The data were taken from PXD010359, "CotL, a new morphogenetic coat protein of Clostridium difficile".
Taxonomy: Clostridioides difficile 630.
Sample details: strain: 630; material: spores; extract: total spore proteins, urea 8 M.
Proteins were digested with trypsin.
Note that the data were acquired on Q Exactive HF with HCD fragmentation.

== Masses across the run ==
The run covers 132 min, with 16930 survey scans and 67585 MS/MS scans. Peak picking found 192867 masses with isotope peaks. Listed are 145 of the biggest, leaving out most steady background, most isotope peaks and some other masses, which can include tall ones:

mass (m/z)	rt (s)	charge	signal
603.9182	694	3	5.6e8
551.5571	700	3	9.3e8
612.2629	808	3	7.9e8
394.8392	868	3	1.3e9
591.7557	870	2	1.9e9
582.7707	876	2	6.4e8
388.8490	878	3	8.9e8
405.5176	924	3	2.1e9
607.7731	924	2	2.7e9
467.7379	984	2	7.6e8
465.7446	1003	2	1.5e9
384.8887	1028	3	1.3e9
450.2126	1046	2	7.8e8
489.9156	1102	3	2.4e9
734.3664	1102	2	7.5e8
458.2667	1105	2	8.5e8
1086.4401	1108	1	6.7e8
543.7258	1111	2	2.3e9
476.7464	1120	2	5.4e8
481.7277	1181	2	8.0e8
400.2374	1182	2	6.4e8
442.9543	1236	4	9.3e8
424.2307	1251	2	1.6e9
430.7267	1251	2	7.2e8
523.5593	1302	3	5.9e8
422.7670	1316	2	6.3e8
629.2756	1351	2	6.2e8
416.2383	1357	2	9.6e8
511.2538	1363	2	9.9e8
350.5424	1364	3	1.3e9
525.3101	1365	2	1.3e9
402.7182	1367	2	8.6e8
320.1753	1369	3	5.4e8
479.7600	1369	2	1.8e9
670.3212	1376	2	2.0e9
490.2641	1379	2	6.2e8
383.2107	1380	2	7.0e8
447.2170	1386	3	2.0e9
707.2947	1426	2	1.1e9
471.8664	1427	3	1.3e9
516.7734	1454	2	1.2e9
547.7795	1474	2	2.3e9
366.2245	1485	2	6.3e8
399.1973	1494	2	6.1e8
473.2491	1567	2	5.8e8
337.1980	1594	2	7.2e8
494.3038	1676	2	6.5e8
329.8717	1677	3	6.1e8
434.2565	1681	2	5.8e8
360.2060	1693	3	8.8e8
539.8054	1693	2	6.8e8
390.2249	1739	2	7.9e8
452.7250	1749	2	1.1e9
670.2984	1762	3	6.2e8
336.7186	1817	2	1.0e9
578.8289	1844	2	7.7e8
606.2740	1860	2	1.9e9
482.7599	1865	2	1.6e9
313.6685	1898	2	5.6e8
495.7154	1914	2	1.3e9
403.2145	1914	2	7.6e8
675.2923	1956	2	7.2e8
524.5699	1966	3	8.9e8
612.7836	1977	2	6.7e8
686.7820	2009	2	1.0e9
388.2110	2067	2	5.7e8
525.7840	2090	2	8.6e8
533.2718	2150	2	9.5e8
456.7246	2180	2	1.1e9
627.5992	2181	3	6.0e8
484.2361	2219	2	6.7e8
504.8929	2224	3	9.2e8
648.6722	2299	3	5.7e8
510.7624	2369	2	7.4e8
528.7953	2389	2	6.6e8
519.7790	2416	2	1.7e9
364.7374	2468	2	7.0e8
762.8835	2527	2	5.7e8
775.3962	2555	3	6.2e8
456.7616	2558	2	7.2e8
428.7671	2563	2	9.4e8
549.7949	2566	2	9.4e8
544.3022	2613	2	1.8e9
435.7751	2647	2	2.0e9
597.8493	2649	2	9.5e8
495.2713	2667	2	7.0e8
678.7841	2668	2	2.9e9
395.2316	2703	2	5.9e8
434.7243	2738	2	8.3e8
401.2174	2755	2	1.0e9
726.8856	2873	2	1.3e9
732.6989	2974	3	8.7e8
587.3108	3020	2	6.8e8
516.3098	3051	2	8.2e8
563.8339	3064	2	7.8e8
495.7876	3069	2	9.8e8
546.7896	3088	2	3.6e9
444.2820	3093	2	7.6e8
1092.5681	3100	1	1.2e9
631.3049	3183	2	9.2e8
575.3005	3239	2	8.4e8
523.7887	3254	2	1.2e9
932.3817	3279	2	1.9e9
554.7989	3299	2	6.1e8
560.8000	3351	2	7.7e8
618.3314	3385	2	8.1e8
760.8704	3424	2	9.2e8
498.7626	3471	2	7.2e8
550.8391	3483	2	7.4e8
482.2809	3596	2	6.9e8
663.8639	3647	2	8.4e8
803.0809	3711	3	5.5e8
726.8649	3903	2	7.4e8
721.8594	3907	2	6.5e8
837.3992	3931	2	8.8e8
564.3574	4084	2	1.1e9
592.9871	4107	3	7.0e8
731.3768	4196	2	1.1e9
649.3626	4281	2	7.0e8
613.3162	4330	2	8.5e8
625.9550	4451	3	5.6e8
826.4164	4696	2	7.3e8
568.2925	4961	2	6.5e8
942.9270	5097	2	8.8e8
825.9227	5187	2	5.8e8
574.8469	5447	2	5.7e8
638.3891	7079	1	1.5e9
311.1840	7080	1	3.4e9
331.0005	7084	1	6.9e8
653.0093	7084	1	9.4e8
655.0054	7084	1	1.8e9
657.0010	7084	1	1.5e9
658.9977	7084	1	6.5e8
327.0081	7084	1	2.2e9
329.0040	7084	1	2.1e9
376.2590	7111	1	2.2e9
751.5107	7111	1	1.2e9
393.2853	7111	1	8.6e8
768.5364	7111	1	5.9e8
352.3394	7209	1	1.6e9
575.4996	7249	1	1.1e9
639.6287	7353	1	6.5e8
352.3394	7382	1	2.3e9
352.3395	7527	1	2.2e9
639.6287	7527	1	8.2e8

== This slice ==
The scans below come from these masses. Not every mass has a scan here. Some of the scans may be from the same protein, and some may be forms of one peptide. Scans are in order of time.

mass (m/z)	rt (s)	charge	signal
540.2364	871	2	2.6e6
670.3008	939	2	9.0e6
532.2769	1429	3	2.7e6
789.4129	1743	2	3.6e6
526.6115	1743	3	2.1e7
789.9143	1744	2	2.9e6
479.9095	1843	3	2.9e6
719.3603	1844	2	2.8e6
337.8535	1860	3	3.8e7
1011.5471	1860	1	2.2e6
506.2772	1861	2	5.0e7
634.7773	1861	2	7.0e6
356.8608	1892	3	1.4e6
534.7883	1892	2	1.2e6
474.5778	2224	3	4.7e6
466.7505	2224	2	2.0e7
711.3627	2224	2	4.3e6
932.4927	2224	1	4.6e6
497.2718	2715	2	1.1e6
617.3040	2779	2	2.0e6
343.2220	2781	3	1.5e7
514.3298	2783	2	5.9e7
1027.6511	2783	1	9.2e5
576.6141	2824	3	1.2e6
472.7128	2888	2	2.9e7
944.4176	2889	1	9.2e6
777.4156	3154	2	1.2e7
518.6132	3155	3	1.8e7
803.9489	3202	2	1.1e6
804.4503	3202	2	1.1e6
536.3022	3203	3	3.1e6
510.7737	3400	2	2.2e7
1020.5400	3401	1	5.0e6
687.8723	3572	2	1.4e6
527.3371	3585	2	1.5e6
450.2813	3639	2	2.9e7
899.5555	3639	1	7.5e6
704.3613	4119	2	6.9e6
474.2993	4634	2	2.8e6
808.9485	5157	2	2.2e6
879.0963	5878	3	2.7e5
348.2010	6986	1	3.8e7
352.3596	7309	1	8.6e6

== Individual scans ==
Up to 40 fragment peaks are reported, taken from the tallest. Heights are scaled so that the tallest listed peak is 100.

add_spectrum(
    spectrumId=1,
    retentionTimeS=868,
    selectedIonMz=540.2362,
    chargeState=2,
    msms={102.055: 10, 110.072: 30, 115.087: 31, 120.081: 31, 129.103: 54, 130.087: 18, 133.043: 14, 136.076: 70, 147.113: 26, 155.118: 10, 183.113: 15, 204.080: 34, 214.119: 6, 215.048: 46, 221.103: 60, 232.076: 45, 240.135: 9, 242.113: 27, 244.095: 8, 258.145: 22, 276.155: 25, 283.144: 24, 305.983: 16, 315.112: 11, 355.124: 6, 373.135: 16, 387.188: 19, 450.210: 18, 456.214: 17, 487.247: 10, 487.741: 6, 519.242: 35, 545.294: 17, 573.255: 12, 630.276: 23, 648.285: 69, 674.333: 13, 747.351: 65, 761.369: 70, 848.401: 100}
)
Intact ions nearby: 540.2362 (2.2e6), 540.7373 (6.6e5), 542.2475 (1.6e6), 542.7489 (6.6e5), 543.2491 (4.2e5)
Proposed sequence: AC[Carbamidomethyl]TVENEEK 0.99
Fragment ions: 102.055: Imm-E | 129.103: y1-H2O | 130.087: y1-NH3 | 133.043: Imm-C(cam) | 147.113: y1 | 204.080: a2 | 232.076: b2 | 244.095: int(EN) | 258.145: y2-H2O | 276.155: y2 | 315.112: b3-H2O | 355.124: int(ENE-H2O) | 373.135: int(ENE) | 387.188: y3-H2O | 519.242: y4 | 630.276: y5-H2O | 648.285: y5 | 747.351: y6 | 848.401: y7

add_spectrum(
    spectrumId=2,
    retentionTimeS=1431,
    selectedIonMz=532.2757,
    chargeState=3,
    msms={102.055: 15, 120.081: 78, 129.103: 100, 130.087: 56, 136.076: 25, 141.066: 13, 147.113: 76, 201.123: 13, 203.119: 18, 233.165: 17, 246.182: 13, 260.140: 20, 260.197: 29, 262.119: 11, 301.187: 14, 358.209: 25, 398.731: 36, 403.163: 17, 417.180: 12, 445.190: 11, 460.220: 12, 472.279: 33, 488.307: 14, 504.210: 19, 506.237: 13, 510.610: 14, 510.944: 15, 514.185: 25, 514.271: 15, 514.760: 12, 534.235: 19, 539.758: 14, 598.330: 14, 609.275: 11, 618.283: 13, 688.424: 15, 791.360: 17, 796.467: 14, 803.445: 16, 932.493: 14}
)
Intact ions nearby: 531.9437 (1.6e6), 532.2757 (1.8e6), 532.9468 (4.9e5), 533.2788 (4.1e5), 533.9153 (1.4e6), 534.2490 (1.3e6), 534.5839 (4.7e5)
Proposed sequence: REM[Oxidation]TKEDTVEVLK isolated at M+1 0.99
Fragment ions: 102.055: Imm-E | 129.103: y1-H2O | 130.087: y1-NH3 | 147.113: y1 | 260.197: y2 | 445.190: b7-NH3++ | 488.307: y4 | 506.237: a4 | 510.610: precursor-CH4SO+++ | 510.944: precursor-CH4SO+++ isotope | 534.235: b4 | 598.330: b5-CH4SO | 609.275: b10-H2O++ | 618.283: b10++ | 688.424: y6 | 803.445: y7 | 932.493: y8

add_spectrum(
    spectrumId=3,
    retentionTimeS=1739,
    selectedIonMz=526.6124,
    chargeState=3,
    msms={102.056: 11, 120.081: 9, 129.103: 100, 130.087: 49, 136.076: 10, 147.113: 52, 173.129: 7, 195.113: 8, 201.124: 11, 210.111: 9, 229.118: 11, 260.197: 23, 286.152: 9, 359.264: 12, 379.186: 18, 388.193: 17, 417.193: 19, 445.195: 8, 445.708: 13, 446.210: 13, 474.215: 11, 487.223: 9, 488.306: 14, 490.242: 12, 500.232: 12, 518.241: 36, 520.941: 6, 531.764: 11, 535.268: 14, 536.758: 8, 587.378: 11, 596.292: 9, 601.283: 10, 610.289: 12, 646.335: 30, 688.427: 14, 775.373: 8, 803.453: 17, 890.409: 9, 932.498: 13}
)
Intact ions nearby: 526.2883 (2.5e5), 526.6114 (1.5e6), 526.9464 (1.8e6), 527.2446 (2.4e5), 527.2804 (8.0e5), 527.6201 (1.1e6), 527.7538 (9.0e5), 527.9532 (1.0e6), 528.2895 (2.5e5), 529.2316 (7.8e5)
Proposed sequence: REMTKEDTVEVLK 0.99
Fragment ions: 102.056: Imm-E | 129.103: y1-H2O | 130.087: y1-NH3 | 147.113: y1 | 173.129: int(TV-CO) | 201.124: int(TV) | 229.118: int(VE) | 260.197: y2 | 286.152: b2 | 359.264: y3 | 379.186: b6-H2O++ | 388.193: b6++ | 417.193: b3 | 445.195: int(EDTV) | 445.708: b7++ | 446.210: b7++ isotope | 487.223: b8-H2O++ | 488.306: y4 | 490.242: a4 | 500.232: b4-H2O | 518.241: b4 | 520.941: precursor-NH3+++ | 536.758: b9-H2O++ | 587.378: y5 | 601.283: b10-H2O++ | 610.289: b10++ | 646.335: b5 | 688.427: y6 | 775.373: b6 | 803.453: y7 | 890.409: b7 | 932.498: y8

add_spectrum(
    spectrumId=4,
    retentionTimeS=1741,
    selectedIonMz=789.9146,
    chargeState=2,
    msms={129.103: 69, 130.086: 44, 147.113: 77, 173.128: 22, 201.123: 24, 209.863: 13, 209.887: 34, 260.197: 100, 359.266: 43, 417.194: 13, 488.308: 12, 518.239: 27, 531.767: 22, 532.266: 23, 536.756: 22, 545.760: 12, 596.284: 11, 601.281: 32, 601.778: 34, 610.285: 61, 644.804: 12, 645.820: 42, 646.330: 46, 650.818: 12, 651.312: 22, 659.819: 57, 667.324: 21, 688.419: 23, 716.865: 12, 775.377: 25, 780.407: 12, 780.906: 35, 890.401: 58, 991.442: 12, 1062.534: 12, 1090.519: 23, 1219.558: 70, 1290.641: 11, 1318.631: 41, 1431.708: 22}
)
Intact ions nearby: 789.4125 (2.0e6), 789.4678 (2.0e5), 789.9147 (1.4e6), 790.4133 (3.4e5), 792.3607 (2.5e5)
Proposed sequence: REMTKEDTVEVLK isolated at M+1 0.99
Fragment ions: 129.103: y1-H2O | 130.086: y1-NH3 | 147.113: y1 | 173.128: int(TV-CO) | 201.123: int(TV) | 260.197: y2 | 359.266: y3 | 417.194: b3 | 488.308: y4 | 518.239: b4 | 536.756: b9-H2O++ | 545.760: b9++ | 601.281: b10-H2O++ | 601.778: b10-NH3++ | 610.285: b10++ | 646.330: b5 | 650.818: b11-H2O++ | 651.312: b11-NH3++ | 659.819: b11++ | 688.419: y6 | 775.377: b6 | 780.407: precursor-H2O++ | 780.906: precursor-NH3++ | 890.401: b7 | 991.442: b8 | 1090.519: b9 | 1219.558: b10 | 1290.641: a11 | 1318.631: b11 | 1431.708: b12

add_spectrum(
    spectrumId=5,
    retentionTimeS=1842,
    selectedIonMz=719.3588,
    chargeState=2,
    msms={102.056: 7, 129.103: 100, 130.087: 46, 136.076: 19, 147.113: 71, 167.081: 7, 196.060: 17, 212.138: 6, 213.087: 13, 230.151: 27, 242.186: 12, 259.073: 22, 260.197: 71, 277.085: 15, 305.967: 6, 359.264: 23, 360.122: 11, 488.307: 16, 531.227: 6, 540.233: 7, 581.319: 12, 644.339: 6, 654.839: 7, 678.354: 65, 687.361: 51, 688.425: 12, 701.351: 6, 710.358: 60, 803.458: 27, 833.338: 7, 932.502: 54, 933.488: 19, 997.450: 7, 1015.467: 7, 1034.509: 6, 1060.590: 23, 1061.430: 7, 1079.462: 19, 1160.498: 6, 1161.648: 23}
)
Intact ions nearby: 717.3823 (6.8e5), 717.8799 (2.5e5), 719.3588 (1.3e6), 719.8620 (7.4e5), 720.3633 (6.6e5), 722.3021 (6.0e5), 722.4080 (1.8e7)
Relative to scan 3, the neutral mass is about 140.11 Da lighter. Shared peaks include scan 3's y1, y2, y3, y4, y6, y7 and y8. Moved by the same mass, divided by the ion's charge: scan 3's b3 to 277.085 (b2 here), b10++ to 540.233 (b9++ here).
Proposed sequence: EM[Oxidation]TKEDTVEVLK 0.99
Fragment ions: 102.056: a1 | 129.103: y1-H2O | 130.087: y1-NH3 | 147.113: y1 | 212.138: int(TK-H2O) | 213.087: b2-CH4SO | 230.151: int(TK) | 242.186: y2-H2O | 259.073: b2-H2O | 260.197: y2 | 277.085: b2 | 359.264: y3 | 360.122: b3-H2O | 488.307: y4 | 531.227: b9-H2O++ | 540.233: b9++ | 581.319: y10++ | 654.839: y11++ | 687.361: precursor-CH4SO++ | 688.425: y6 | 710.358: precursor-H2O++ | 803.458: y7 | 833.338: b7-H2O | 932.502: y8 | 1060.590: y9 | 1061.430: b9-H2O | 1079.462: b9 | 1160.498: b10-H2O | 1161.648: y10

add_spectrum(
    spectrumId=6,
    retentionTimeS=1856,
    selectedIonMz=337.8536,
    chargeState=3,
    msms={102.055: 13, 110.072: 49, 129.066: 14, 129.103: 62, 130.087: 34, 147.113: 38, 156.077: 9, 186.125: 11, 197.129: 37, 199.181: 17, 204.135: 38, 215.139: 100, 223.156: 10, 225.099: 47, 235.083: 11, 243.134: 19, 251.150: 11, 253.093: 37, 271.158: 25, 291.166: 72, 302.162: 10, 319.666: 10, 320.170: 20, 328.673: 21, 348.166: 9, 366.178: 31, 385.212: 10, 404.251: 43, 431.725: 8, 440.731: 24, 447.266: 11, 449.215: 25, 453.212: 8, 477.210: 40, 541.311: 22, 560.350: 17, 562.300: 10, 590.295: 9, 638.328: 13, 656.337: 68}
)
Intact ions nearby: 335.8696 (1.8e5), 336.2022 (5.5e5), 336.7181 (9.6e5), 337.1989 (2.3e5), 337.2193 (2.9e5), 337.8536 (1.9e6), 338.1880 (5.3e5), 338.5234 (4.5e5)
Proposed sequence: IEIDHISGK 0.99
Fragment ions: 102.055: Imm-E | 110.072: Imm-H | 129.103: y1-H2O | 130.087: y1-NH3 | 147.113: y1 | 186.125: y2-H2O | 204.135: y2 | 215.139: a2 | 223.156: int(HI-CO) | 225.099: int(DH-CO) | 243.134: b2 | 251.150: int(HI) | 253.093: int(DH) | 271.158: y5++ | 291.166: y3 | 319.666: y6-H2O++ | 328.673: y6++ | 366.178: int(IDH) | 385.212: y7++ | 404.251: y4 | 440.731: y8-H2O++ | 453.212: int(DHIS) | 541.311: y5 | 590.295: b5-H2O | 638.328: y6-H2O | 656.337: y6

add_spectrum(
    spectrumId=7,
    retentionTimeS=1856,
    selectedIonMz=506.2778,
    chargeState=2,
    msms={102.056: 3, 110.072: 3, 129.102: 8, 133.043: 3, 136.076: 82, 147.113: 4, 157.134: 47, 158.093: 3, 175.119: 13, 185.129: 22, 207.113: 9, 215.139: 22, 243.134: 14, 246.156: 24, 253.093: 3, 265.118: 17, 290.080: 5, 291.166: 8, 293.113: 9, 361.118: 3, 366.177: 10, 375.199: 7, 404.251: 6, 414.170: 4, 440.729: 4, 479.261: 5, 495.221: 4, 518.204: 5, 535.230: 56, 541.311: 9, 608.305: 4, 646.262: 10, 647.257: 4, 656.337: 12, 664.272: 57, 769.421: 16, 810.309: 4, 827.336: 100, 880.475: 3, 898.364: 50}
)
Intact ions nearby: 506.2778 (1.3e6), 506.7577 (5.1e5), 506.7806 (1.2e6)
Same neutral mass as scan 6, in a different charge state and at about the same time. Recurring here: scan 6's b2, y1, y3, y4, y5 and y6.
Proposed sequence: IEIDHISGK 0.99
Fragment ions: 102.056: Imm-E | 110.072: Imm-H | 129.102: y1-H2O | 147.113: y1 | 215.139: a2 | 243.134: b2 | 291.166: y3 | 404.251: y4 | 440.729: y8-H2O++ | 541.311: y5 | 608.305: b5 | 656.337: y6 | 769.421: y7

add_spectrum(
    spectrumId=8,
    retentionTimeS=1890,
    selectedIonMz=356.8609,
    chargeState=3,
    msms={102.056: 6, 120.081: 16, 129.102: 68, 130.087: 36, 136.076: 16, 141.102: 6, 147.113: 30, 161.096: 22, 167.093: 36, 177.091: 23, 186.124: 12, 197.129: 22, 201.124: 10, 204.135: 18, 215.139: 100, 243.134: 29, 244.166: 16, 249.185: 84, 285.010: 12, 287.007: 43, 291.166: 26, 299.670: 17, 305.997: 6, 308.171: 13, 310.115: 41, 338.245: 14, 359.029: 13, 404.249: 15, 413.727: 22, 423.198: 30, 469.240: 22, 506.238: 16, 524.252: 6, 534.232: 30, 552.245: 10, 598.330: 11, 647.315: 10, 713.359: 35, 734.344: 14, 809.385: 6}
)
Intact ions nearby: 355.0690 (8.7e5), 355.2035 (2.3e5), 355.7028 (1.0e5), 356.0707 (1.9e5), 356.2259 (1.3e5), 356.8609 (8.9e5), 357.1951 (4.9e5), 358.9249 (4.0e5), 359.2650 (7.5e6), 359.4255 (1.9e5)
Against scan 7, this peptide measures about 57.02 Da heavier. The peaks in common include that scan's b2, y1, y3 and y4. Shifted by that mass: scan 7's y5 to 598.330, y6 to 713.359.
Proposed sequence: IEIDH[Carbamidomethyl]ISGK 0.90
Fragment ions: 102.056: Imm-E | 129.102: y1-H2O | 130.087: y1-NH3 | 147.113: y1 | 186.124: y2-H2O | 204.135: y2 | 215.139: a2 | 243.134: b2 | 291.166: y3 | 299.670: y5++ | 404.249: y4 | 413.727: y7++ | 423.198: int(IDH[Carbamidomethyl]) | 469.240: y8-H2O++ | 552.245: int(EIDH[Carbamidomethyl]) | 598.330: y5 | 647.315: b5-H2O | 713.359: y6

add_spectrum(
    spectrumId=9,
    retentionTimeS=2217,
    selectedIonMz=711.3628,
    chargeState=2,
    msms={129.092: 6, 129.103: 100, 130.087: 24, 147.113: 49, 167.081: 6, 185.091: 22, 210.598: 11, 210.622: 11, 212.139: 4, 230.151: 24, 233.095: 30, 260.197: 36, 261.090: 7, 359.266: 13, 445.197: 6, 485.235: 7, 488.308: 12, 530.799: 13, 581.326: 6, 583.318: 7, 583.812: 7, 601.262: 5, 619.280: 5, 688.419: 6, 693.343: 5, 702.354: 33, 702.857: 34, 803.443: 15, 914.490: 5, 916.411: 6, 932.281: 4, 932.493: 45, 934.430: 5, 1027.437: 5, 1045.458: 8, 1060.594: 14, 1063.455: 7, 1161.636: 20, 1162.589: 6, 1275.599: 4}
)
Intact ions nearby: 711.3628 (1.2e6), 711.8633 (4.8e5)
Relative to scan 5, this peptide measures about 15.99 Da lighter. Shared peaks include that scan's y3, y4, y6, y7, y8, y9, y10 and y10++. Moved by the same mass: that scan's b2 to 261.090, b9 to 1063.455.
Proposed sequence: EMTKEDTVEVLK 0.99
Fragment ions: 129.103: y1-H2O | 130.087: y1-NH3 | 147.113: y1 | 212.139: int(TK-H2O) | 230.151: int(TK) | 233.095: a2 | 260.197: y2 | 261.090: b2 | 359.266: y3 | 445.197: int(EDTV) | 488.308: y4 | 530.799: y9++ | 581.326: y10++ | 601.262: b5-H2O | 619.280: b5 | 688.419: y6 | 702.354: precursor-H2O++ | 702.857: precursor-NH3++ | 803.443: y7 | 914.490: y8-H2O | 916.411: b8-H2O | 932.493: y8 | 934.430: b8 | 1045.458: b9-H2O | 1060.594: y9 | 1063.455: b9 | 1161.636: y10 | 1275.599: b11

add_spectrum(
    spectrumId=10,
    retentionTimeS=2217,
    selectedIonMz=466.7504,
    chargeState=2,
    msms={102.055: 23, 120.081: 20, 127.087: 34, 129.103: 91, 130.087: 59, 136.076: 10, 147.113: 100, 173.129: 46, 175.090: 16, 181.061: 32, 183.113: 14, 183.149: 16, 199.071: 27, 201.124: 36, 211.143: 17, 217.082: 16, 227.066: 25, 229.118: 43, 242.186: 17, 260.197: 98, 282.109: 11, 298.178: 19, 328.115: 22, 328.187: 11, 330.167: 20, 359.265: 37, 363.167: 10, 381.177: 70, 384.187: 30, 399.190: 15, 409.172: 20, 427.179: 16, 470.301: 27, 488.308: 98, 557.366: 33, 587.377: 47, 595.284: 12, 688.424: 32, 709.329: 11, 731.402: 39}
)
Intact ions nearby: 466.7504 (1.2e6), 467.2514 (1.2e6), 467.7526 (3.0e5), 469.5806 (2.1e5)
Relative to scan 9, this peptide measures about 489.22 Da lighter. The peaks in common include scan 9's y1, y2, y3, y4 and y6.
Proposed sequence: EDTVEVLK 0.99
Fragment ions: 102.055: a1 | 129.103: y1-H2O | 130.087: y1-NH3 | 147.113: y1 | 173.129: int(TV-CO) | 183.113: int(TV-H2O) | 201.124: int(TV) | 217.082: a2 | 227.066: b2-H2O | 229.118: int(VE) | 242.186: y2-H2O | 260.197: y2 | 328.115: b3-H2O | 328.187: int(VEV) | 330.167: int(TVE) | 359.265: y3 | 427.179: b4-H2O | 470.301: y4-H2O | 488.308: y4 | 587.377: y5 | 688.424: y6

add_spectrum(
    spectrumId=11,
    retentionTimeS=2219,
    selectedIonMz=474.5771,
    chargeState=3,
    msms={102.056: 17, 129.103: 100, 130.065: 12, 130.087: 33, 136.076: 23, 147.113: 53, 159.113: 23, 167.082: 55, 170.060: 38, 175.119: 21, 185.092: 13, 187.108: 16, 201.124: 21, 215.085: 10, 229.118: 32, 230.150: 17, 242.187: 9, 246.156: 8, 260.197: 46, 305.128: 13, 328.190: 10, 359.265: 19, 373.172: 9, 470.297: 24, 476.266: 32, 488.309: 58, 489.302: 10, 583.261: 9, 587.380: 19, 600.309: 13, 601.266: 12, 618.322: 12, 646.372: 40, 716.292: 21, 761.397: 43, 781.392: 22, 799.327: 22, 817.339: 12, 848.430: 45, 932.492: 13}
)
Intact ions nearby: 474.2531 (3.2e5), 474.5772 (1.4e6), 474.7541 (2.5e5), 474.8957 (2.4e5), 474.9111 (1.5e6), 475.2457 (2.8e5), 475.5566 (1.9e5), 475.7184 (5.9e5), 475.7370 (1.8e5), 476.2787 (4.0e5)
The same neutral mass as scan 9, at another charge and at about the same time. Recurring here: scan 9's y1, y2, y3, y4 and y8.
Proposed sequence: EMTKEDTVEVLK 0.99
Fragment ions: 102.056: a1 | 129.103: y1-H2O | 130.087: y1-NH3 | 147.113: y1 | 242.187: y2-H2O | 260.197: y2 | 328.190: int(VEV) | 359.265: y3 | 373.172: int(KED) | 470.297: y4-H2O | 488.309: y4 | 587.380: y5 | 601.266: b5-H2O | 716.292: b6-H2O | 817.339: b7-H2O | 932.492: y8

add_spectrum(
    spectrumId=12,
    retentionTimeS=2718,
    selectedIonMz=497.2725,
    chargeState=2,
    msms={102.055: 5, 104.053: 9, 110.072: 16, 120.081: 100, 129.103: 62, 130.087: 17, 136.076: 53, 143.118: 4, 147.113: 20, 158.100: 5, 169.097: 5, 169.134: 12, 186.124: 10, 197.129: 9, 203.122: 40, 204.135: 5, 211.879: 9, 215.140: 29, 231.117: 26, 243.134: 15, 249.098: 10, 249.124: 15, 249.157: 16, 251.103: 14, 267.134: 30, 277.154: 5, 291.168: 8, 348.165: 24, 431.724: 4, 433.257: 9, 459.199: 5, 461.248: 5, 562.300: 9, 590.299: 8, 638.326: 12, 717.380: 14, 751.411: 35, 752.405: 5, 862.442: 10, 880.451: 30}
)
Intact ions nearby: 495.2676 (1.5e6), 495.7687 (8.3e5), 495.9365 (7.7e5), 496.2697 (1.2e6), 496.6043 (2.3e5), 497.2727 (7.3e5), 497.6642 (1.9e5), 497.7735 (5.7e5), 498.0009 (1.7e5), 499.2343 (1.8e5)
Compared with scan 6, this peptide measures about 18.01 Da lighter. Recurring here: scan 6's b2, y1, y2 and y3. Shifted by that mass: that scan's y6 to 638.326.
Proposed sequence: IEID[Dehydrated]HISGK 0.85; else something unlisted 0.15
Fragment ions: 102.055: Imm-E | 110.072: Imm-H | 129.103: y1-H2O | 130.087: y1-NH3 | 147.113: y1 | 186.124: y2-H2O | 204.135: y2 | 215.140: a2 | 243.134: b2 | 291.168: y3 | 348.165: int(ID[Dehydrated]H) | 431.724: y8-H2O++ | 461.248: int(ID[Dehydrated]HI) | 562.300: a5 | 590.299: b5 | 638.326: y6 | 751.411: y7 | 862.442: y8-H2O | 880.451: y8

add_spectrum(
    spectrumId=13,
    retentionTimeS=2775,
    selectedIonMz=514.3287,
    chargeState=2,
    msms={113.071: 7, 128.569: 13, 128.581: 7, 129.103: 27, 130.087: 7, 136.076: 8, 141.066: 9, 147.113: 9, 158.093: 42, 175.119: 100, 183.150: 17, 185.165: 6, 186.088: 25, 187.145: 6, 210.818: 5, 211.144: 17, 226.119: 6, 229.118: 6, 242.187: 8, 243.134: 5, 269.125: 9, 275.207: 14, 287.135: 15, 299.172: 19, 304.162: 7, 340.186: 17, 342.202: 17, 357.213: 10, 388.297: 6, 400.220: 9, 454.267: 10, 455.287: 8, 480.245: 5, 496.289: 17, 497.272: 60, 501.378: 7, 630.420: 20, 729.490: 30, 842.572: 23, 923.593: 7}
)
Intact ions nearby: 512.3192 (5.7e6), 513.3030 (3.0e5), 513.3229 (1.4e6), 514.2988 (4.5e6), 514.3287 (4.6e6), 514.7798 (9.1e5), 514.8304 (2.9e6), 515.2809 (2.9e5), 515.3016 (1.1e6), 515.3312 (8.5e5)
Proposed sequence: NALVEIIKK 0.99
Fragment ions: 129.103: y1-H2O | 130.087: y1-NH3 | 147.113: y1 | 158.093: a2 | 186.088: b2 | 275.207: y2 | 299.172: b3 | 342.202: int(LVE) | 388.297: y3 | 455.287: int(LVEI) | 501.378: y4 | 630.420: y5 | 729.490: y6 | 842.572: y7

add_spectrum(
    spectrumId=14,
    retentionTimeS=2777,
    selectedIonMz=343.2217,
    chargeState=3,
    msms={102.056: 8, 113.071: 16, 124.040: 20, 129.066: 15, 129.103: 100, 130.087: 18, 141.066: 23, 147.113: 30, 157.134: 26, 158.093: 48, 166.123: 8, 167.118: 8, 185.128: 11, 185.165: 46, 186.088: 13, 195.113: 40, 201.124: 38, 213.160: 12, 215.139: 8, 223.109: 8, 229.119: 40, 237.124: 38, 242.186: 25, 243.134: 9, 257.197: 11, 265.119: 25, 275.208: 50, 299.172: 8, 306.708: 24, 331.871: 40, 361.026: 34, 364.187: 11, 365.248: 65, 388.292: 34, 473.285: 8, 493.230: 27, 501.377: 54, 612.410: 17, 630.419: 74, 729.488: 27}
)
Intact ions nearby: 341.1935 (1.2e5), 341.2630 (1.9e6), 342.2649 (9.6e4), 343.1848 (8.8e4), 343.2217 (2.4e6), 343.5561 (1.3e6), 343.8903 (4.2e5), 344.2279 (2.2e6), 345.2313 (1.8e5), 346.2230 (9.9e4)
The same neutral mass as scan 13, in a different charge state and at about the same time. The peaks in common include scan 13's b2, b3, y1, y2, y3, y4, y5 and y6.
Proposed sequence: NALVEIIKK 0.99
Fragment ions: 102.056: Imm-E | 129.103: y1-H2O | 130.087: y1-NH3 | 147.113: y1 | 157.134: int(AL-CO) | 158.093: a2 | 185.128: int(AL) | 185.165: int(LV-CO) | 186.088: b2 | 201.124: int(VE-CO) | 213.160: int(LV) | 215.139: int(EI-CO) | 229.119: int(VE) | 242.186: int(IK) | 243.134: int(EI) | 257.197: y2-H2O | 275.208: y2 | 299.172: b3 | 306.708: y5-H2O++ | 365.248: y6++ | 388.292: y3 | 501.377: y4 | 612.410: y5-H2O | 630.419: y5 | 729.488: y6

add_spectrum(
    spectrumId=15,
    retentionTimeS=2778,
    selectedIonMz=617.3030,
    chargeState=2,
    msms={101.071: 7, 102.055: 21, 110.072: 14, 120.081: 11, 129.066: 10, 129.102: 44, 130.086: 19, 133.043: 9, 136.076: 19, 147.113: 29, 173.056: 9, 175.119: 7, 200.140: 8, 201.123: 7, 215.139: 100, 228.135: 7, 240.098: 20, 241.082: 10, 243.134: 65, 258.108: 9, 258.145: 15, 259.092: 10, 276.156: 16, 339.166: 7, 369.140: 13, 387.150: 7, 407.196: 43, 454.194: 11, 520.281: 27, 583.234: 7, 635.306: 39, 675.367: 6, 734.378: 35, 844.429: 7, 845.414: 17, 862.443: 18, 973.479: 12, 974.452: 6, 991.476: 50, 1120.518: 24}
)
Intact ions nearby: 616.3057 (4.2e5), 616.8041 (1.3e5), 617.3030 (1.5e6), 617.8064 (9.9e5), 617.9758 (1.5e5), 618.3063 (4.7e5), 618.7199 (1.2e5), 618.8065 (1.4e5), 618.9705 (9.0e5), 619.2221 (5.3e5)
Proposed sequence: IEEQVDIMEK 0.99
Fragment ions: 101.071: Imm-Q | 102.055: Imm-E | 129.102: y1-H2O | 130.086: y1-NH3 | 147.113: y1 | 200.140: int(QV-CO) | 215.139: a2 | 228.135: int(QV) | 240.098: int(EQ-H2O) | 241.082: int(EE-H2O) | 243.134: b2 | 258.108: int(EQ) | 258.145: y2-H2O | 259.092: int(EE) | 276.156: y2 | 369.140: int(EEQ-H2O) | 387.150: int(EEQ) | 407.196: y3 | 520.281: y4 | 635.306: y5 | 734.378: y6 | 844.429: y7-H2O | 845.414: y7-NH3 | 862.443: y7 | 974.452: y8-NH3 | 991.476: y8 | 1120.518: y9

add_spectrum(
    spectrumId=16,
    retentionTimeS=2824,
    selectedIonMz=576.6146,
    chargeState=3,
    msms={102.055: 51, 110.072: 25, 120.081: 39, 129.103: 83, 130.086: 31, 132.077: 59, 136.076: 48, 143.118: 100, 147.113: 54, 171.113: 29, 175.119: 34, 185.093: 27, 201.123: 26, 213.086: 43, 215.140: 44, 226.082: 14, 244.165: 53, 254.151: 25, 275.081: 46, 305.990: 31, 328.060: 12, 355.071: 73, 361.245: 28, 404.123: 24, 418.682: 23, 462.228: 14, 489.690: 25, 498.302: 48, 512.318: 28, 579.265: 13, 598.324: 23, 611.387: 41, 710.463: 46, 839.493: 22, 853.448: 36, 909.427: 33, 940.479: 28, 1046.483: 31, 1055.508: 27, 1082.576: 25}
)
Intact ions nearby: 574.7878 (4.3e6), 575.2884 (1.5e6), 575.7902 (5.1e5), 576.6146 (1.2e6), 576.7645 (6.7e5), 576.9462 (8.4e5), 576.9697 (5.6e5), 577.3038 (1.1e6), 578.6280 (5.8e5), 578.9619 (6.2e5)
Proposed sequence: NC[Carbamidomethyl]EIENEEVIHTLK 0.99
Fragment ions: 102.055: Imm-E | 110.072: Imm-H | 129.103: y1-H2O | 130.086: y1-NH3 | 147.113: y1 | 275.081: b2 | 361.245: y3 | 404.123: b3 | 498.302: y4 | 611.387: y5 | 710.463: y6 | 839.493: y7 | 1082.576: y9

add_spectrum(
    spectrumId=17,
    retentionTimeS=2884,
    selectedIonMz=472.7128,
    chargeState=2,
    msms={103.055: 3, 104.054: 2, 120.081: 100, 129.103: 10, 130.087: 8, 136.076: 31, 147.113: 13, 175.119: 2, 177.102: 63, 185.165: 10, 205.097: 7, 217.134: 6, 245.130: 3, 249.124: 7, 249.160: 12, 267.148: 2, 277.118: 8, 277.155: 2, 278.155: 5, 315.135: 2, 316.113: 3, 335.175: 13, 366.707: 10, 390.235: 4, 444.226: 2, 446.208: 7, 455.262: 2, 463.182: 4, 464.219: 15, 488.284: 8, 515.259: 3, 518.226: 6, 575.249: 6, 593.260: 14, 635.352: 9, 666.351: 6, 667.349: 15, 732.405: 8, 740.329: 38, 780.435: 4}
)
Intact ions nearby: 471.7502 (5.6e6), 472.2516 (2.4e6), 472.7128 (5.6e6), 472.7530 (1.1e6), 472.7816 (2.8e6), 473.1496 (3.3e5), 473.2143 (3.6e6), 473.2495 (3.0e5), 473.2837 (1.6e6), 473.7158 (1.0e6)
Proposed sequence: GFFEEGMK 0.99
Fragment ions: 104.054: Imm-M | 120.081: Imm-F | 129.103: y1-H2O | 130.087: y1-NH3 | 147.113: y1 | 177.102: a2 | 205.097: b2 | 249.124: int(FE-CO) | 277.118: int(FE) | 278.155: y2 | 316.113: int(EEG) | 335.175: y3 | 446.208: y4-H2O | 463.182: int(FEEG) | 464.219: y4 | 575.249: y5-H2O | 593.260: y5 | 740.329: y6

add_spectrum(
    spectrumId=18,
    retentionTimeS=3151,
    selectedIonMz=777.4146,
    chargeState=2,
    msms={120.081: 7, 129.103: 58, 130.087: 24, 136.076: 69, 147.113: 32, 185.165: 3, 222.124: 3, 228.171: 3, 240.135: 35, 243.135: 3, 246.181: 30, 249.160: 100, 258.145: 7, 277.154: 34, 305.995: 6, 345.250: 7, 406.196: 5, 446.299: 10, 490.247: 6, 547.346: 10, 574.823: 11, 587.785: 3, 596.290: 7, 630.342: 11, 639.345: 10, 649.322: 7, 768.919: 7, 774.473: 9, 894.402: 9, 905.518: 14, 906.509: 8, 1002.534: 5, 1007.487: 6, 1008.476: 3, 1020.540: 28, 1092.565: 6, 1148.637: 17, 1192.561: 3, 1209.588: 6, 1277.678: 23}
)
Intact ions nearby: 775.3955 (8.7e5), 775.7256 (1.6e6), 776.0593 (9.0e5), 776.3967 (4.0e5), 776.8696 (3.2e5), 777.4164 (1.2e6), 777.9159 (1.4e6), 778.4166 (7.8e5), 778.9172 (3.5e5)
Proposed sequence: YIEKDMNLTTVVK 0.99
Fragment ions: 129.103: y1-H2O | 130.087: y1-NH3 | 136.076: Imm-Y | 147.113: y1 | 228.171: y2-H2O | 240.135: int(EK-H2O) | 243.135: int(IE) | 246.181: y2 | 249.160: a2 | 258.145: int(EK) | 277.154: b2 | 345.250: y3 | 406.196: b3 | 446.299: y4 | 547.346: y5 | 574.823: y10++ | 596.290: b10-H2O++ | 630.342: y11-H2O++ | 639.345: y11++ | 649.322: b5 | 774.473: y7 | 894.402: b7 | 905.518: y8 | 1002.534: y9-H2O | 1007.487: b8 | 1020.540: y9 | 1148.637: y10 | 1192.561: b10-NH3 | 1209.588: b10 | 1277.678: y11

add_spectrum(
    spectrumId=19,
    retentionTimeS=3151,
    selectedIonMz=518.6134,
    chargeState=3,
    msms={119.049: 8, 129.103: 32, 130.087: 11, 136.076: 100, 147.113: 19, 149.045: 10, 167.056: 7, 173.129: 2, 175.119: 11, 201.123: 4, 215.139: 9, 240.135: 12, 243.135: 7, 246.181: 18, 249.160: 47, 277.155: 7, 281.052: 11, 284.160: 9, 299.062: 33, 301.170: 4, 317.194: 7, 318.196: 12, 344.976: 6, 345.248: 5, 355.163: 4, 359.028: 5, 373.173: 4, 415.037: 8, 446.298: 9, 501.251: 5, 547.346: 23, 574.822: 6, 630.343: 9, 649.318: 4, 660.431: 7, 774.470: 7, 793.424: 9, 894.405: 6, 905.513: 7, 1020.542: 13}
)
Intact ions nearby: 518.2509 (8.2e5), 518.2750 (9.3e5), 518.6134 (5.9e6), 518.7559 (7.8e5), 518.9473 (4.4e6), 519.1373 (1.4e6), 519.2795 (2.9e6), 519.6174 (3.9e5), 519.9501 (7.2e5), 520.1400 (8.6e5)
Same neutral mass as scan 18, in a different charge state and at about the same time. Shared peaks include scan 18's y2, y3, y4, y5, y7, y8, y9 and y10++.
Proposed sequence: YIEKDMNLTTVVK 0.99
Fragment ions: 129.103: y1-H2O | 130.087: y1-NH3 | 136.076: Imm-Y | 147.113: y1 | 173.129: y3++ | 201.123: int(TV) | 215.139: y4-NH3++ | 243.135: int(IE) | 246.181: y2 | 249.160: a2 | 277.155: b2 | 345.248: y3 | 355.163: int(EKD-H2O) | 373.173: int(EKD) | 446.298: y4 | 547.346: y5 | 574.822: y10++ | 630.343: y11-H2O++ | 649.318: b5 | 660.431: y6 | 774.470: y7 | 894.405: b7 | 905.513: y8 | 1020.542: y9

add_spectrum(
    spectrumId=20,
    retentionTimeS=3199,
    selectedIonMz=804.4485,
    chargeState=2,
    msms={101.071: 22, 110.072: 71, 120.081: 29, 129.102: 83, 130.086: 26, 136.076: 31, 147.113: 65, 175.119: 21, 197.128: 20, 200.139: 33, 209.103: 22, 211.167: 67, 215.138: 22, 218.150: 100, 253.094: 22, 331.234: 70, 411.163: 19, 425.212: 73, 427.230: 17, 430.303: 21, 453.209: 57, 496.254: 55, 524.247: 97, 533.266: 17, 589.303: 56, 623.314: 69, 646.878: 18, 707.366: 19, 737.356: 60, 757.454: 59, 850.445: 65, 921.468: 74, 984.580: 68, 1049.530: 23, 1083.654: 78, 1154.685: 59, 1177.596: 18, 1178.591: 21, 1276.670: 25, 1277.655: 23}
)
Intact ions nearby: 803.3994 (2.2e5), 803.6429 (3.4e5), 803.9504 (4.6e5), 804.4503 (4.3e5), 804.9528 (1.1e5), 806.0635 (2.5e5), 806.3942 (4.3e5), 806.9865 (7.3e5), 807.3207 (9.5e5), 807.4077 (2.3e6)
Proposed sequence: ISDHAVNIAQQVIAK isolated at M+1 0.99
Fragment ions: 101.071: Imm-Q | 110.072: Imm-H | 129.102: y1-H2O | 130.086: y1-NH3 | 147.113: y1 | 200.139: y2-H2O | 209.103: int(HA) | 218.150: y2 | 253.094: int(DH) | 331.234: y3 | 411.163: int(SDHA) | 425.212: a4 | 427.230: int(NIAQ) | 430.303: y4 | 453.209: b4 | 496.254: a5 | 524.247: b5 | 589.303: b11++ | 623.314: b6 | 737.356: b7 | 757.454: y7 | 850.445: b8 | 921.468: b9 | 984.580: y9 | 1049.530: b10 | 1083.654: y10 | 1154.685: y11 | 1177.596: b11 | 1178.591: b11 isotope | 1276.670: b12

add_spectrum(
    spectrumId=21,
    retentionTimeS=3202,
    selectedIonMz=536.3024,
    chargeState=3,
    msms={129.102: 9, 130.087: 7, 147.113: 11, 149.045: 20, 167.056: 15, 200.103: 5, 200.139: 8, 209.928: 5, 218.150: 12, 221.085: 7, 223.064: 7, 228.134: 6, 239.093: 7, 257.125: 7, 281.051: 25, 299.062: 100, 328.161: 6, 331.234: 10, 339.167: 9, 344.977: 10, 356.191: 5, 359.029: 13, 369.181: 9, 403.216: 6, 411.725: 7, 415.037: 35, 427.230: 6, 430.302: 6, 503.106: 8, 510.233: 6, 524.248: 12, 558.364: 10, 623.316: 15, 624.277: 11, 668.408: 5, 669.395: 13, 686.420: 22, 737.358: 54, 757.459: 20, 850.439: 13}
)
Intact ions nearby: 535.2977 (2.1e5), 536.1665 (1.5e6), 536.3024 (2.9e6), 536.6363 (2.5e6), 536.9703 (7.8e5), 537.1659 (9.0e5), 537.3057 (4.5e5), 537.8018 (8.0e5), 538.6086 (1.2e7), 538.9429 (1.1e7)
Proposed sequence: ISDHAVNIAQQVIAK 0.99
Fragment ions: 129.102: y1-H2O | 130.087: y1-NH3 | 147.113: y1 | 200.139: y2-H2O | 218.150: y2 | 328.161: int(AQQ) | 331.234: y3 | 356.191: int(QQV) | 369.181: b7++ | 427.230: int(NIAQ) | 430.302: y4 | 524.248: b5 | 558.364: y5 | 623.316: b6 | 669.395: y6-NH3 | 686.420: y6 | 737.358: b7 | 757.459: y7 | 850.439: b8

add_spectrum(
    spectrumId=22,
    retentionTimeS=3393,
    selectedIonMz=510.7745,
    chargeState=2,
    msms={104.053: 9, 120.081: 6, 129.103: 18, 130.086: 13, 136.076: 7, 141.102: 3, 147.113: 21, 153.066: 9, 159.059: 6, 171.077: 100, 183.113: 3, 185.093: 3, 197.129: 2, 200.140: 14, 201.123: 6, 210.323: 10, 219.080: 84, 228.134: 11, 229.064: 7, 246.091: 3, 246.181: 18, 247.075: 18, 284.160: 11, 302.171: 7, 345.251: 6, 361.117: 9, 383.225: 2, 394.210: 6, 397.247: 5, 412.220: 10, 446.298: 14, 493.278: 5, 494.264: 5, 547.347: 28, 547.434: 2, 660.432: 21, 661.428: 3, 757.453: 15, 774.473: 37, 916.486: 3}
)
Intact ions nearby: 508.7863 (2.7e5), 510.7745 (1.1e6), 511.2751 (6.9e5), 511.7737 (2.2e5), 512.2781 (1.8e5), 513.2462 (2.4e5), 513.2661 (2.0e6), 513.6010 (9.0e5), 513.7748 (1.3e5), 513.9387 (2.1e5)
Relative to scan 18, the neutral mass is about 533.28 Da lighter. Shared peaks include that scan's y1, y2, y3, y4, y5 and y7. Moved by the same mass: that scan's b7 to 361.117 (b3 here).
Proposed sequence: DMNLTTVVK 0.99
Fragment ions: 104.053: Imm-M | 129.103: y1-H2O | 130.086: y1-NH3 | 147.113: y1 | 183.113: int(TV-H2O) | 200.140: int(NL-CO) | 201.123: int(TV) | 219.080: a2 | 228.134: int(NL) | 229.064: b2-H2O | 246.091: int(MN) | 246.181: y2 | 247.075: b2 | 284.160: int(TTV-H2O) | 302.171: int(TTV) | 345.251: y3 | 361.117: b3 | 446.298: y4 | 547.347: y5 | 660.432: y6 | 757.453: y7-NH3 | 774.473: y7

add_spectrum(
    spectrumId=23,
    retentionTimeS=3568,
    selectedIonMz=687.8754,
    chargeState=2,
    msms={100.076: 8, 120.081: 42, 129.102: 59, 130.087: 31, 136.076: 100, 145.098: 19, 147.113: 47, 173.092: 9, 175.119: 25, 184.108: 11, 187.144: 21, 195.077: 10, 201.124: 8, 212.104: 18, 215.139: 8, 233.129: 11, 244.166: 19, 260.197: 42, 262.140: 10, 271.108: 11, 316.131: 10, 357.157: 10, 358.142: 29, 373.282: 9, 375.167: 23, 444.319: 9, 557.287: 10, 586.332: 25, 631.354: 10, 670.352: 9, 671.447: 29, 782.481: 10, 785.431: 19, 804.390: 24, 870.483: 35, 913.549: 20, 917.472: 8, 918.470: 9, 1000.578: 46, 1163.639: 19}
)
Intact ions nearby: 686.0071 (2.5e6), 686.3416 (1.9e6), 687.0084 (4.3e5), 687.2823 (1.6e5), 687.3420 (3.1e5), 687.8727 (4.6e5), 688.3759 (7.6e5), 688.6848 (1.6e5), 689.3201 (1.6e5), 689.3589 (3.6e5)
Proposed sequence: NPYSNQGGLAILK 0.99
Fragment ions: 129.102: y1-H2O | 130.087: y1-NH3 | 136.076: Imm-Y | 147.113: y1 | 184.108: a2 | 195.077: b2-NH3 | 212.104: b2 | 260.197: y2 | 357.157: b3-H2O | 358.142: b3-NH3 | 373.282: y3 | 375.167: b3 | 444.319: y4 | 671.447: y7 | 782.481: y8-NH3 | 913.549: y9 | 1000.578: y10 | 1163.639: y11

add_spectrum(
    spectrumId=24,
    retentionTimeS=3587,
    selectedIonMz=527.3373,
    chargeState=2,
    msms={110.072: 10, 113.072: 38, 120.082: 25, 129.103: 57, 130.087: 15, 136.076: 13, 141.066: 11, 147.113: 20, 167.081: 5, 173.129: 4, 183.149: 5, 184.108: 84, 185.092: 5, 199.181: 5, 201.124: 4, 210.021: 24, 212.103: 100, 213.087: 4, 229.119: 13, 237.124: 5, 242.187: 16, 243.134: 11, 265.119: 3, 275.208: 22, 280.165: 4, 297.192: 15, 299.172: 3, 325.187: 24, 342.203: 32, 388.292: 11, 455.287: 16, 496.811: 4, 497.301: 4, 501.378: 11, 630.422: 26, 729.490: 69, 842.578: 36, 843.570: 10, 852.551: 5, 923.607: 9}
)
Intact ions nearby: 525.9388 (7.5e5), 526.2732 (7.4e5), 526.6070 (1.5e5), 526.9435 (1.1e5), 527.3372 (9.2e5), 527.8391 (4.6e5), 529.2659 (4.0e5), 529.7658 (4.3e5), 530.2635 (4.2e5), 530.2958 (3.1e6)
Relative to scan 14, this peptide measures about 26.02 Da heavier. Recurring here: scan 14's y1, y2, y3, y4, y5 and y6. Shifted by that mass: that scan's b2 to 212.103, b3 to 325.187.
Proposed sequence: [Delta:H(2)C(2)]-NALVEIIKK 0.85; else something unlisted 0.15
Fragment ions: 113.072: a1 | 129.103: y1-H2O | 130.087: y1-NH3 | 141.066: b1 | 147.113: y1 | 184.108: a2 | 201.124: int(VE-CO) | 212.103: b2 | 229.119: int(VE) | 242.187: int(IK) | 243.134: int(EI) | 275.208: y2 | 297.192: a3 | 325.187: b3 | 342.203: int(LVE) | 388.292: y3 | 455.287: int(LVEI) | 501.378: y4 | 630.422: y5 | 729.490: y6 | 842.578: y7

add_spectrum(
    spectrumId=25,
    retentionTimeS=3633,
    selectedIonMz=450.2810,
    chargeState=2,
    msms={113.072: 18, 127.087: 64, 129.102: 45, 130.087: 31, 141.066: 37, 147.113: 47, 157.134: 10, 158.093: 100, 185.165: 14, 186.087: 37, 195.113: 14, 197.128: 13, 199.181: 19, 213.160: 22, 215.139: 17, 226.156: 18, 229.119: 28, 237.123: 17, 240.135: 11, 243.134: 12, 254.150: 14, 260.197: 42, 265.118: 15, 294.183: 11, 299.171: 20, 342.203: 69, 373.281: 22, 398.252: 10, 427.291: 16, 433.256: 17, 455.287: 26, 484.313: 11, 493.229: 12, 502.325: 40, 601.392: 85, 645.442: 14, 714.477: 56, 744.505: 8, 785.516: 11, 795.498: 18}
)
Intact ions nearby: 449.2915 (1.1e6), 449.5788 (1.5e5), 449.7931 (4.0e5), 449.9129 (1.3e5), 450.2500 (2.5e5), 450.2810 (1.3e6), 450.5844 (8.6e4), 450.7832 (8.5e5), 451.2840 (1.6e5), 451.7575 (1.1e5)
Against scan 13, the neutral mass is about 128.10 Da lighter. Shared peaks include that scan's b2, b3 and y1. Moved by the same mass: that scan's y3 to 260.197 (y2 here), y4 to 373.281 (y3 here), y5 to 502.325 (y4 here), y6 to 601.392 (y5 here), y7 to 714.477 (y6 here).
Proposed sequence: NALVEIIK 0.99
Fragment ions: 129.102: y1-H2O | 130.087: y1-NH3 | 147.113: y1 | 158.093: a2 | 185.165: int(LV-CO) | 186.087: b2 | 213.160: int(LV) | 215.139: int(EI-CO) | 229.119: int(VE) | 243.134: int(EI) | 260.197: y2 | 299.171: b3 | 342.203: int(LVE) | 373.281: y3 | 455.287: int(LVEI) | 484.313: y4-H2O | 502.325: y4 | 601.392: y5 | 714.477: y6 | 785.516: y7

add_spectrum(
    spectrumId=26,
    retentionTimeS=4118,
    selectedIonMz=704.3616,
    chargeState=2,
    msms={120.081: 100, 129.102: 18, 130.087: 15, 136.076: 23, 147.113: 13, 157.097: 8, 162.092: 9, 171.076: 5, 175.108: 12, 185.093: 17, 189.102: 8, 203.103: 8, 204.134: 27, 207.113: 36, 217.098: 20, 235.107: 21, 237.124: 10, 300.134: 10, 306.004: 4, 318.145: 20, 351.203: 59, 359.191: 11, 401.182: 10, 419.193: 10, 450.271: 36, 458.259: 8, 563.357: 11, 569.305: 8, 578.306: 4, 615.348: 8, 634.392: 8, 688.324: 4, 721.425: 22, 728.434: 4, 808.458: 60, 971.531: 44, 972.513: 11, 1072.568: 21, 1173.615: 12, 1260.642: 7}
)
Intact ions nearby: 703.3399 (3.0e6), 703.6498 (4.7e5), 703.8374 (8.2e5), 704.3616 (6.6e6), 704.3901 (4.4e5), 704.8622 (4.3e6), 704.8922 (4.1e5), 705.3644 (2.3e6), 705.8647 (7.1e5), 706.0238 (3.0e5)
Proposed sequence: FSTTYSSAIVFGK 0.99
Fragment ions: 120.081: Imm-F | 129.102: y1-H2O | 130.087: y1-NH3 | 136.076: Imm-Y | 147.113: y1 | 175.108: int(TT-CO) | 185.093: int(TT-H2O) | 203.103: int(TT) | 204.134: y2 | 207.113: a2 | 217.098: b2-H2O | 235.107: b2 | 318.145: b3-H2O | 351.203: y3 | 359.191: int(SSAI) | 419.193: b4-H2O | 450.271: y4 | 563.357: y5 | 578.306: y11-H2O++ | 634.392: y6 | 721.425: y7 | 808.458: y8 | 1072.568: y10 | 1173.615: y11 | 1260.642: y12

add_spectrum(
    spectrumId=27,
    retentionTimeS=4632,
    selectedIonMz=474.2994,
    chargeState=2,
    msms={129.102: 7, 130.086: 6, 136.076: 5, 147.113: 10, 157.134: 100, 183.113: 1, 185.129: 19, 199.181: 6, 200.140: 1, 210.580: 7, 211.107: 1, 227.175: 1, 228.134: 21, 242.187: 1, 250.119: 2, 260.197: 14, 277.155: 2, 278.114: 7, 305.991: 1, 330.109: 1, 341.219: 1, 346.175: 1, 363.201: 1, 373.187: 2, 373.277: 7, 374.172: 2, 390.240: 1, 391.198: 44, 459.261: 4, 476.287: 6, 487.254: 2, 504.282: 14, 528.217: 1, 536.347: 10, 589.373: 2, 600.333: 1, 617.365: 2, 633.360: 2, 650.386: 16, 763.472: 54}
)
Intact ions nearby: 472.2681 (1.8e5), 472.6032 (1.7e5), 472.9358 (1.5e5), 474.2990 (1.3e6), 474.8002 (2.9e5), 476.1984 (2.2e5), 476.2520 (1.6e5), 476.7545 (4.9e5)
Proposed sequence: AILNYLLK 0.99
Fragment ions: 129.102: y1-H2O | 130.086: y1-NH3 | 136.076: Imm-Y | 147.113: y1 | 157.134: a2 | 185.129: b2 | 199.181: int(IL-CO) | 200.140: int(LN-CO) | 227.175: int(IL) | 228.134: int(LN) | 242.187: y2-H2O | 250.119: int(NY-CO) | 260.197: y2 | 277.155: int(YL) | 278.114: int(NY) | 341.219: int(ILN) | 373.277: y3 | 390.240: int(YLL) | 391.198: int(LNY) | 504.282: int(ILNY) | 536.347: y4 | 633.360: y5-NH3 | 650.386: y5 | 763.472: y6

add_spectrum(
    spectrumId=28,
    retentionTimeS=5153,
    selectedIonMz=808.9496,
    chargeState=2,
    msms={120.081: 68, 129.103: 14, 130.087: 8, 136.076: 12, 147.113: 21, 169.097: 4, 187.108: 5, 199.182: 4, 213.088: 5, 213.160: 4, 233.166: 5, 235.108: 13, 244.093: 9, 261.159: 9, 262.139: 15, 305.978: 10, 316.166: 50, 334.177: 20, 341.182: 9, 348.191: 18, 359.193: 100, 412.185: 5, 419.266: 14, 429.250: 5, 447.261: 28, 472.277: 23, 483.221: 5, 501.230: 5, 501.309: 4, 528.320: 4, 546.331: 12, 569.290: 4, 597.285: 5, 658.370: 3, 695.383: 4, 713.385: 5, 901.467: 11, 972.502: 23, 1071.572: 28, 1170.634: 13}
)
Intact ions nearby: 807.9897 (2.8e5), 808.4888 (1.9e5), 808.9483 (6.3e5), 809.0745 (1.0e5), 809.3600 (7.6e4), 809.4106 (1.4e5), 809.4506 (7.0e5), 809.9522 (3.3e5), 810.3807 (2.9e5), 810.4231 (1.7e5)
Proposed sequence: VSFLVVANESVIPDK 0.99
Fragment ions: 120.081: Imm-F | 129.103: y1-H2O | 130.087: y1-NH3 | 147.113: y1 | 169.097: b2-H2O | 187.108: b2 | 213.088: int(PD) | 213.160: int(LV) | 233.166: int(FL-CO) | 235.108: int(SF) | 244.093: int(NE) | 261.159: int(FL) | 262.139: y2 | 316.166: b3-H2O | 334.177: b3 | 341.182: y3-H2O | 348.191: int(SFL) | 359.193: y3 | 419.266: a4 | 429.250: b4-H2O | 447.261: b4 | 472.277: y4 | 528.320: b5-H2O | 546.331: b5 | 901.467: y8 | 972.502: y9 | 1071.572: y10 | 1170.634: y11

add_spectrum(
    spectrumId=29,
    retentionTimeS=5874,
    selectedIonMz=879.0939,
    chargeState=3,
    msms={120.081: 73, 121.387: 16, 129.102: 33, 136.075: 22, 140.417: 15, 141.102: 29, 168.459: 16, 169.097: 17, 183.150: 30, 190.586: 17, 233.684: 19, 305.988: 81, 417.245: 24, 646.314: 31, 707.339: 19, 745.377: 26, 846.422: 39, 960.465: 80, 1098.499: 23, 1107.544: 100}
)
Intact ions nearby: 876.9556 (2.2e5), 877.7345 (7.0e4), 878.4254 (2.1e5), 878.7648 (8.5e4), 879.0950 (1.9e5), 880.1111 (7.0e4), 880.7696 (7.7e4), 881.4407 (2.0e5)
Proposed sequence: APLDDDSREVVDTLFNTVNDIER isolated at M+2 0.90
Fragment ions: 120.081: Imm-F | 141.102: a2 | 169.097: b2 | 417.245: y3 | 646.314: y5 | 707.339: b13++ | 745.377: y6 | 846.422: y7 | 960.465: y8 | 1098.499: b10 | 1107.544: y9

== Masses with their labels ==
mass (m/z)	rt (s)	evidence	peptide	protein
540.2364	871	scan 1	AC[Carbamidomethyl]TVENEEK	5-nitroimidazole antibiotic resistance protein (Q18BX7)
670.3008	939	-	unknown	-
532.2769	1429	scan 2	REM[Oxidation]TKEDTVEVLK isolated at M+1	5-nitroimidazole antibiotic resistance protein (Q18BX7)
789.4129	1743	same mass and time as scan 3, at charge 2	REMTKEDTVEVLK	5-nitroimidazole antibiotic resistance protein (Q18BX7)
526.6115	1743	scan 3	REMTKEDTVEVLK	5-nitroimidazole antibiotic resistance protein (Q18BX7)
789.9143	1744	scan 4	REMTKEDTVEVLK isolated at M+1	5-nitroimidazole antibiotic resistance protein (Q18BX7)
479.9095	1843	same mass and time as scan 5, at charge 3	EM[Oxidation]TKEDTVEVLK	5-nitroimidazole antibiotic resistance protein (Q18BX7)
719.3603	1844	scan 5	EM[Oxidation]TKEDTVEVLK	5-nitroimidazole antibiotic resistance protein (Q18BX7)
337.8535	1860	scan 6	IEIDHISGK	5-nitroimidazole antibiotic resistance protein (Q18BX7)
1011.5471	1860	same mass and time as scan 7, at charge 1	IEIDHISGK	5-nitroimidazole antibiotic resistance protein (Q18BX7)
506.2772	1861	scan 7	IEIDHISGK	5-nitroimidazole antibiotic resistance protein (Q18BX7)
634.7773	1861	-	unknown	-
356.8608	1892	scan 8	IEIDH[Carbamidomethyl]ISGK	5-nitroimidazole antibiotic resistance protein (Q18BX7)
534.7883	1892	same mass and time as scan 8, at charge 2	IEIDH[Carbamidomethyl]ISGK	5-nitroimidazole antibiotic resistance protein (Q18BX7)
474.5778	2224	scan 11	EMTKEDTVEVLK	5-nitroimidazole antibiotic resistance protein (Q18BX7)
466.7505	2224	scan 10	EDTVEVLK	5-nitroimidazole antibiotic resistance protein (Q18BX7)
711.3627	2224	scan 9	EMTKEDTVEVLK	5-nitroimidazole antibiotic resistance protein (Q18BX7)
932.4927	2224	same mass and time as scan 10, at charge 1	EDTVEVLK	5-nitroimidazole antibiotic resistance protein (Q18BX7)
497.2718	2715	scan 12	IEID[Dehydrated]HISGK	5-nitroimidazole antibiotic resistance protein (Q18BX7)
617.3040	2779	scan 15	IEEQVDIMEK	Sodium:phosphate symporter (Q180D0)
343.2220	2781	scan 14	NALVEIIKK	5-nitroimidazole antibiotic resistance protein (Q18BX7)
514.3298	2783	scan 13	NALVEIIKK	5-nitroimidazole antibiotic resistance protein (Q18BX7)
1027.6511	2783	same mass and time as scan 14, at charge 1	NALVEIIKK	5-nitroimidazole antibiotic resistance protein (Q18BX7)
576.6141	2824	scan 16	NC[Carbamidomethyl]EIENEEVIHTLK	ilvD
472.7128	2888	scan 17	GFFEEGMK	5-nitroimidazole antibiotic resistance protein (Q18BX7)
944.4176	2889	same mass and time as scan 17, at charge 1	GFFEEGMK	5-nitroimidazole antibiotic resistance protein (Q18BX7)
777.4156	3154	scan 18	YIEKDMNLTTVVK	5-nitroimidazole antibiotic resistance protein (Q18BX7)
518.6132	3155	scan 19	YIEKDMNLTTVVK	5-nitroimidazole antibiotic resistance protein (Q18BX7)
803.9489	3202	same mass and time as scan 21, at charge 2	ISDHAVNIAQQVIAK	Sodium:phosphate symporter (Q180D0)
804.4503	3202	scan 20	ISDHAVNIAQQVIAK isolated at M+1	Sodium:phosphate symporter (Q180D0)
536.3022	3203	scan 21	ISDHAVNIAQQVIAK	Sodium:phosphate symporter (Q180D0)
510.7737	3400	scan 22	DMNLTTVVK	5-nitroimidazole antibiotic resistance protein (Q18BX7)
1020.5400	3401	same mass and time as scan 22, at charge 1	DMNLTTVVK	5-nitroimidazole antibiotic resistance protein (Q18BX7)
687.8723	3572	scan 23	NPYSNQGGLAILK	ilvD
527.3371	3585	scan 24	[Delta:H(2)C(2)]-NALVEIIKK	5-nitroimidazole antibiotic resistance protein (Q18BX7)
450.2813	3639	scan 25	NALVEIIK	5-nitroimidazole antibiotic resistance protein (Q18BX7)
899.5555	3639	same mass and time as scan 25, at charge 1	NALVEIIK	5-nitroimidazole antibiotic resistance protein (Q18BX7)
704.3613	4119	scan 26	FSTTYSSAIVFGK	5-nitroimidazole antibiotic resistance protein (Q18BX7)
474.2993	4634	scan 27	AILNYLLK	Sodium:phosphate symporter (Q180D0)
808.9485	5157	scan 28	VSFLVVANESVIPDK	5-nitroimidazole antibiotic resistance protein (Q18BX7)
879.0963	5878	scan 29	APLDDDSREVVDTLFNTVNDIER isolated at M+2	Sodium:phosphate symporter (Q180D0)
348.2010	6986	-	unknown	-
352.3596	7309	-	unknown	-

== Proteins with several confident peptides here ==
- Scans 1, 2, 3, 4, 5, 6, 7, 8, 9, 10, 11, 12, 13, 14, 17, 18, 19, 22, 24, 25, 26 and 28: 12 peptides of 5-nitroimidazole antibiotic resistance protein (CD630_14590, Q18BX7). These scans cover residues 10-22, 72-108, 110-118 and 122-151 of its 155 residues.
- Scans 15, 20, 21, 27 and 29: 4 peptides of Sodium:phosphate symporter (CD630_32860, Q180D0). These scans cover residues 386-393, 397-419, 481-490 and 523-537 of its 542 residues.
- Scans 16 and 23: 2 peptides of Dihydroxy-acid dehydratase (ilvD, Q187Y2). These scans cover residues 350-376 of its 551 residues.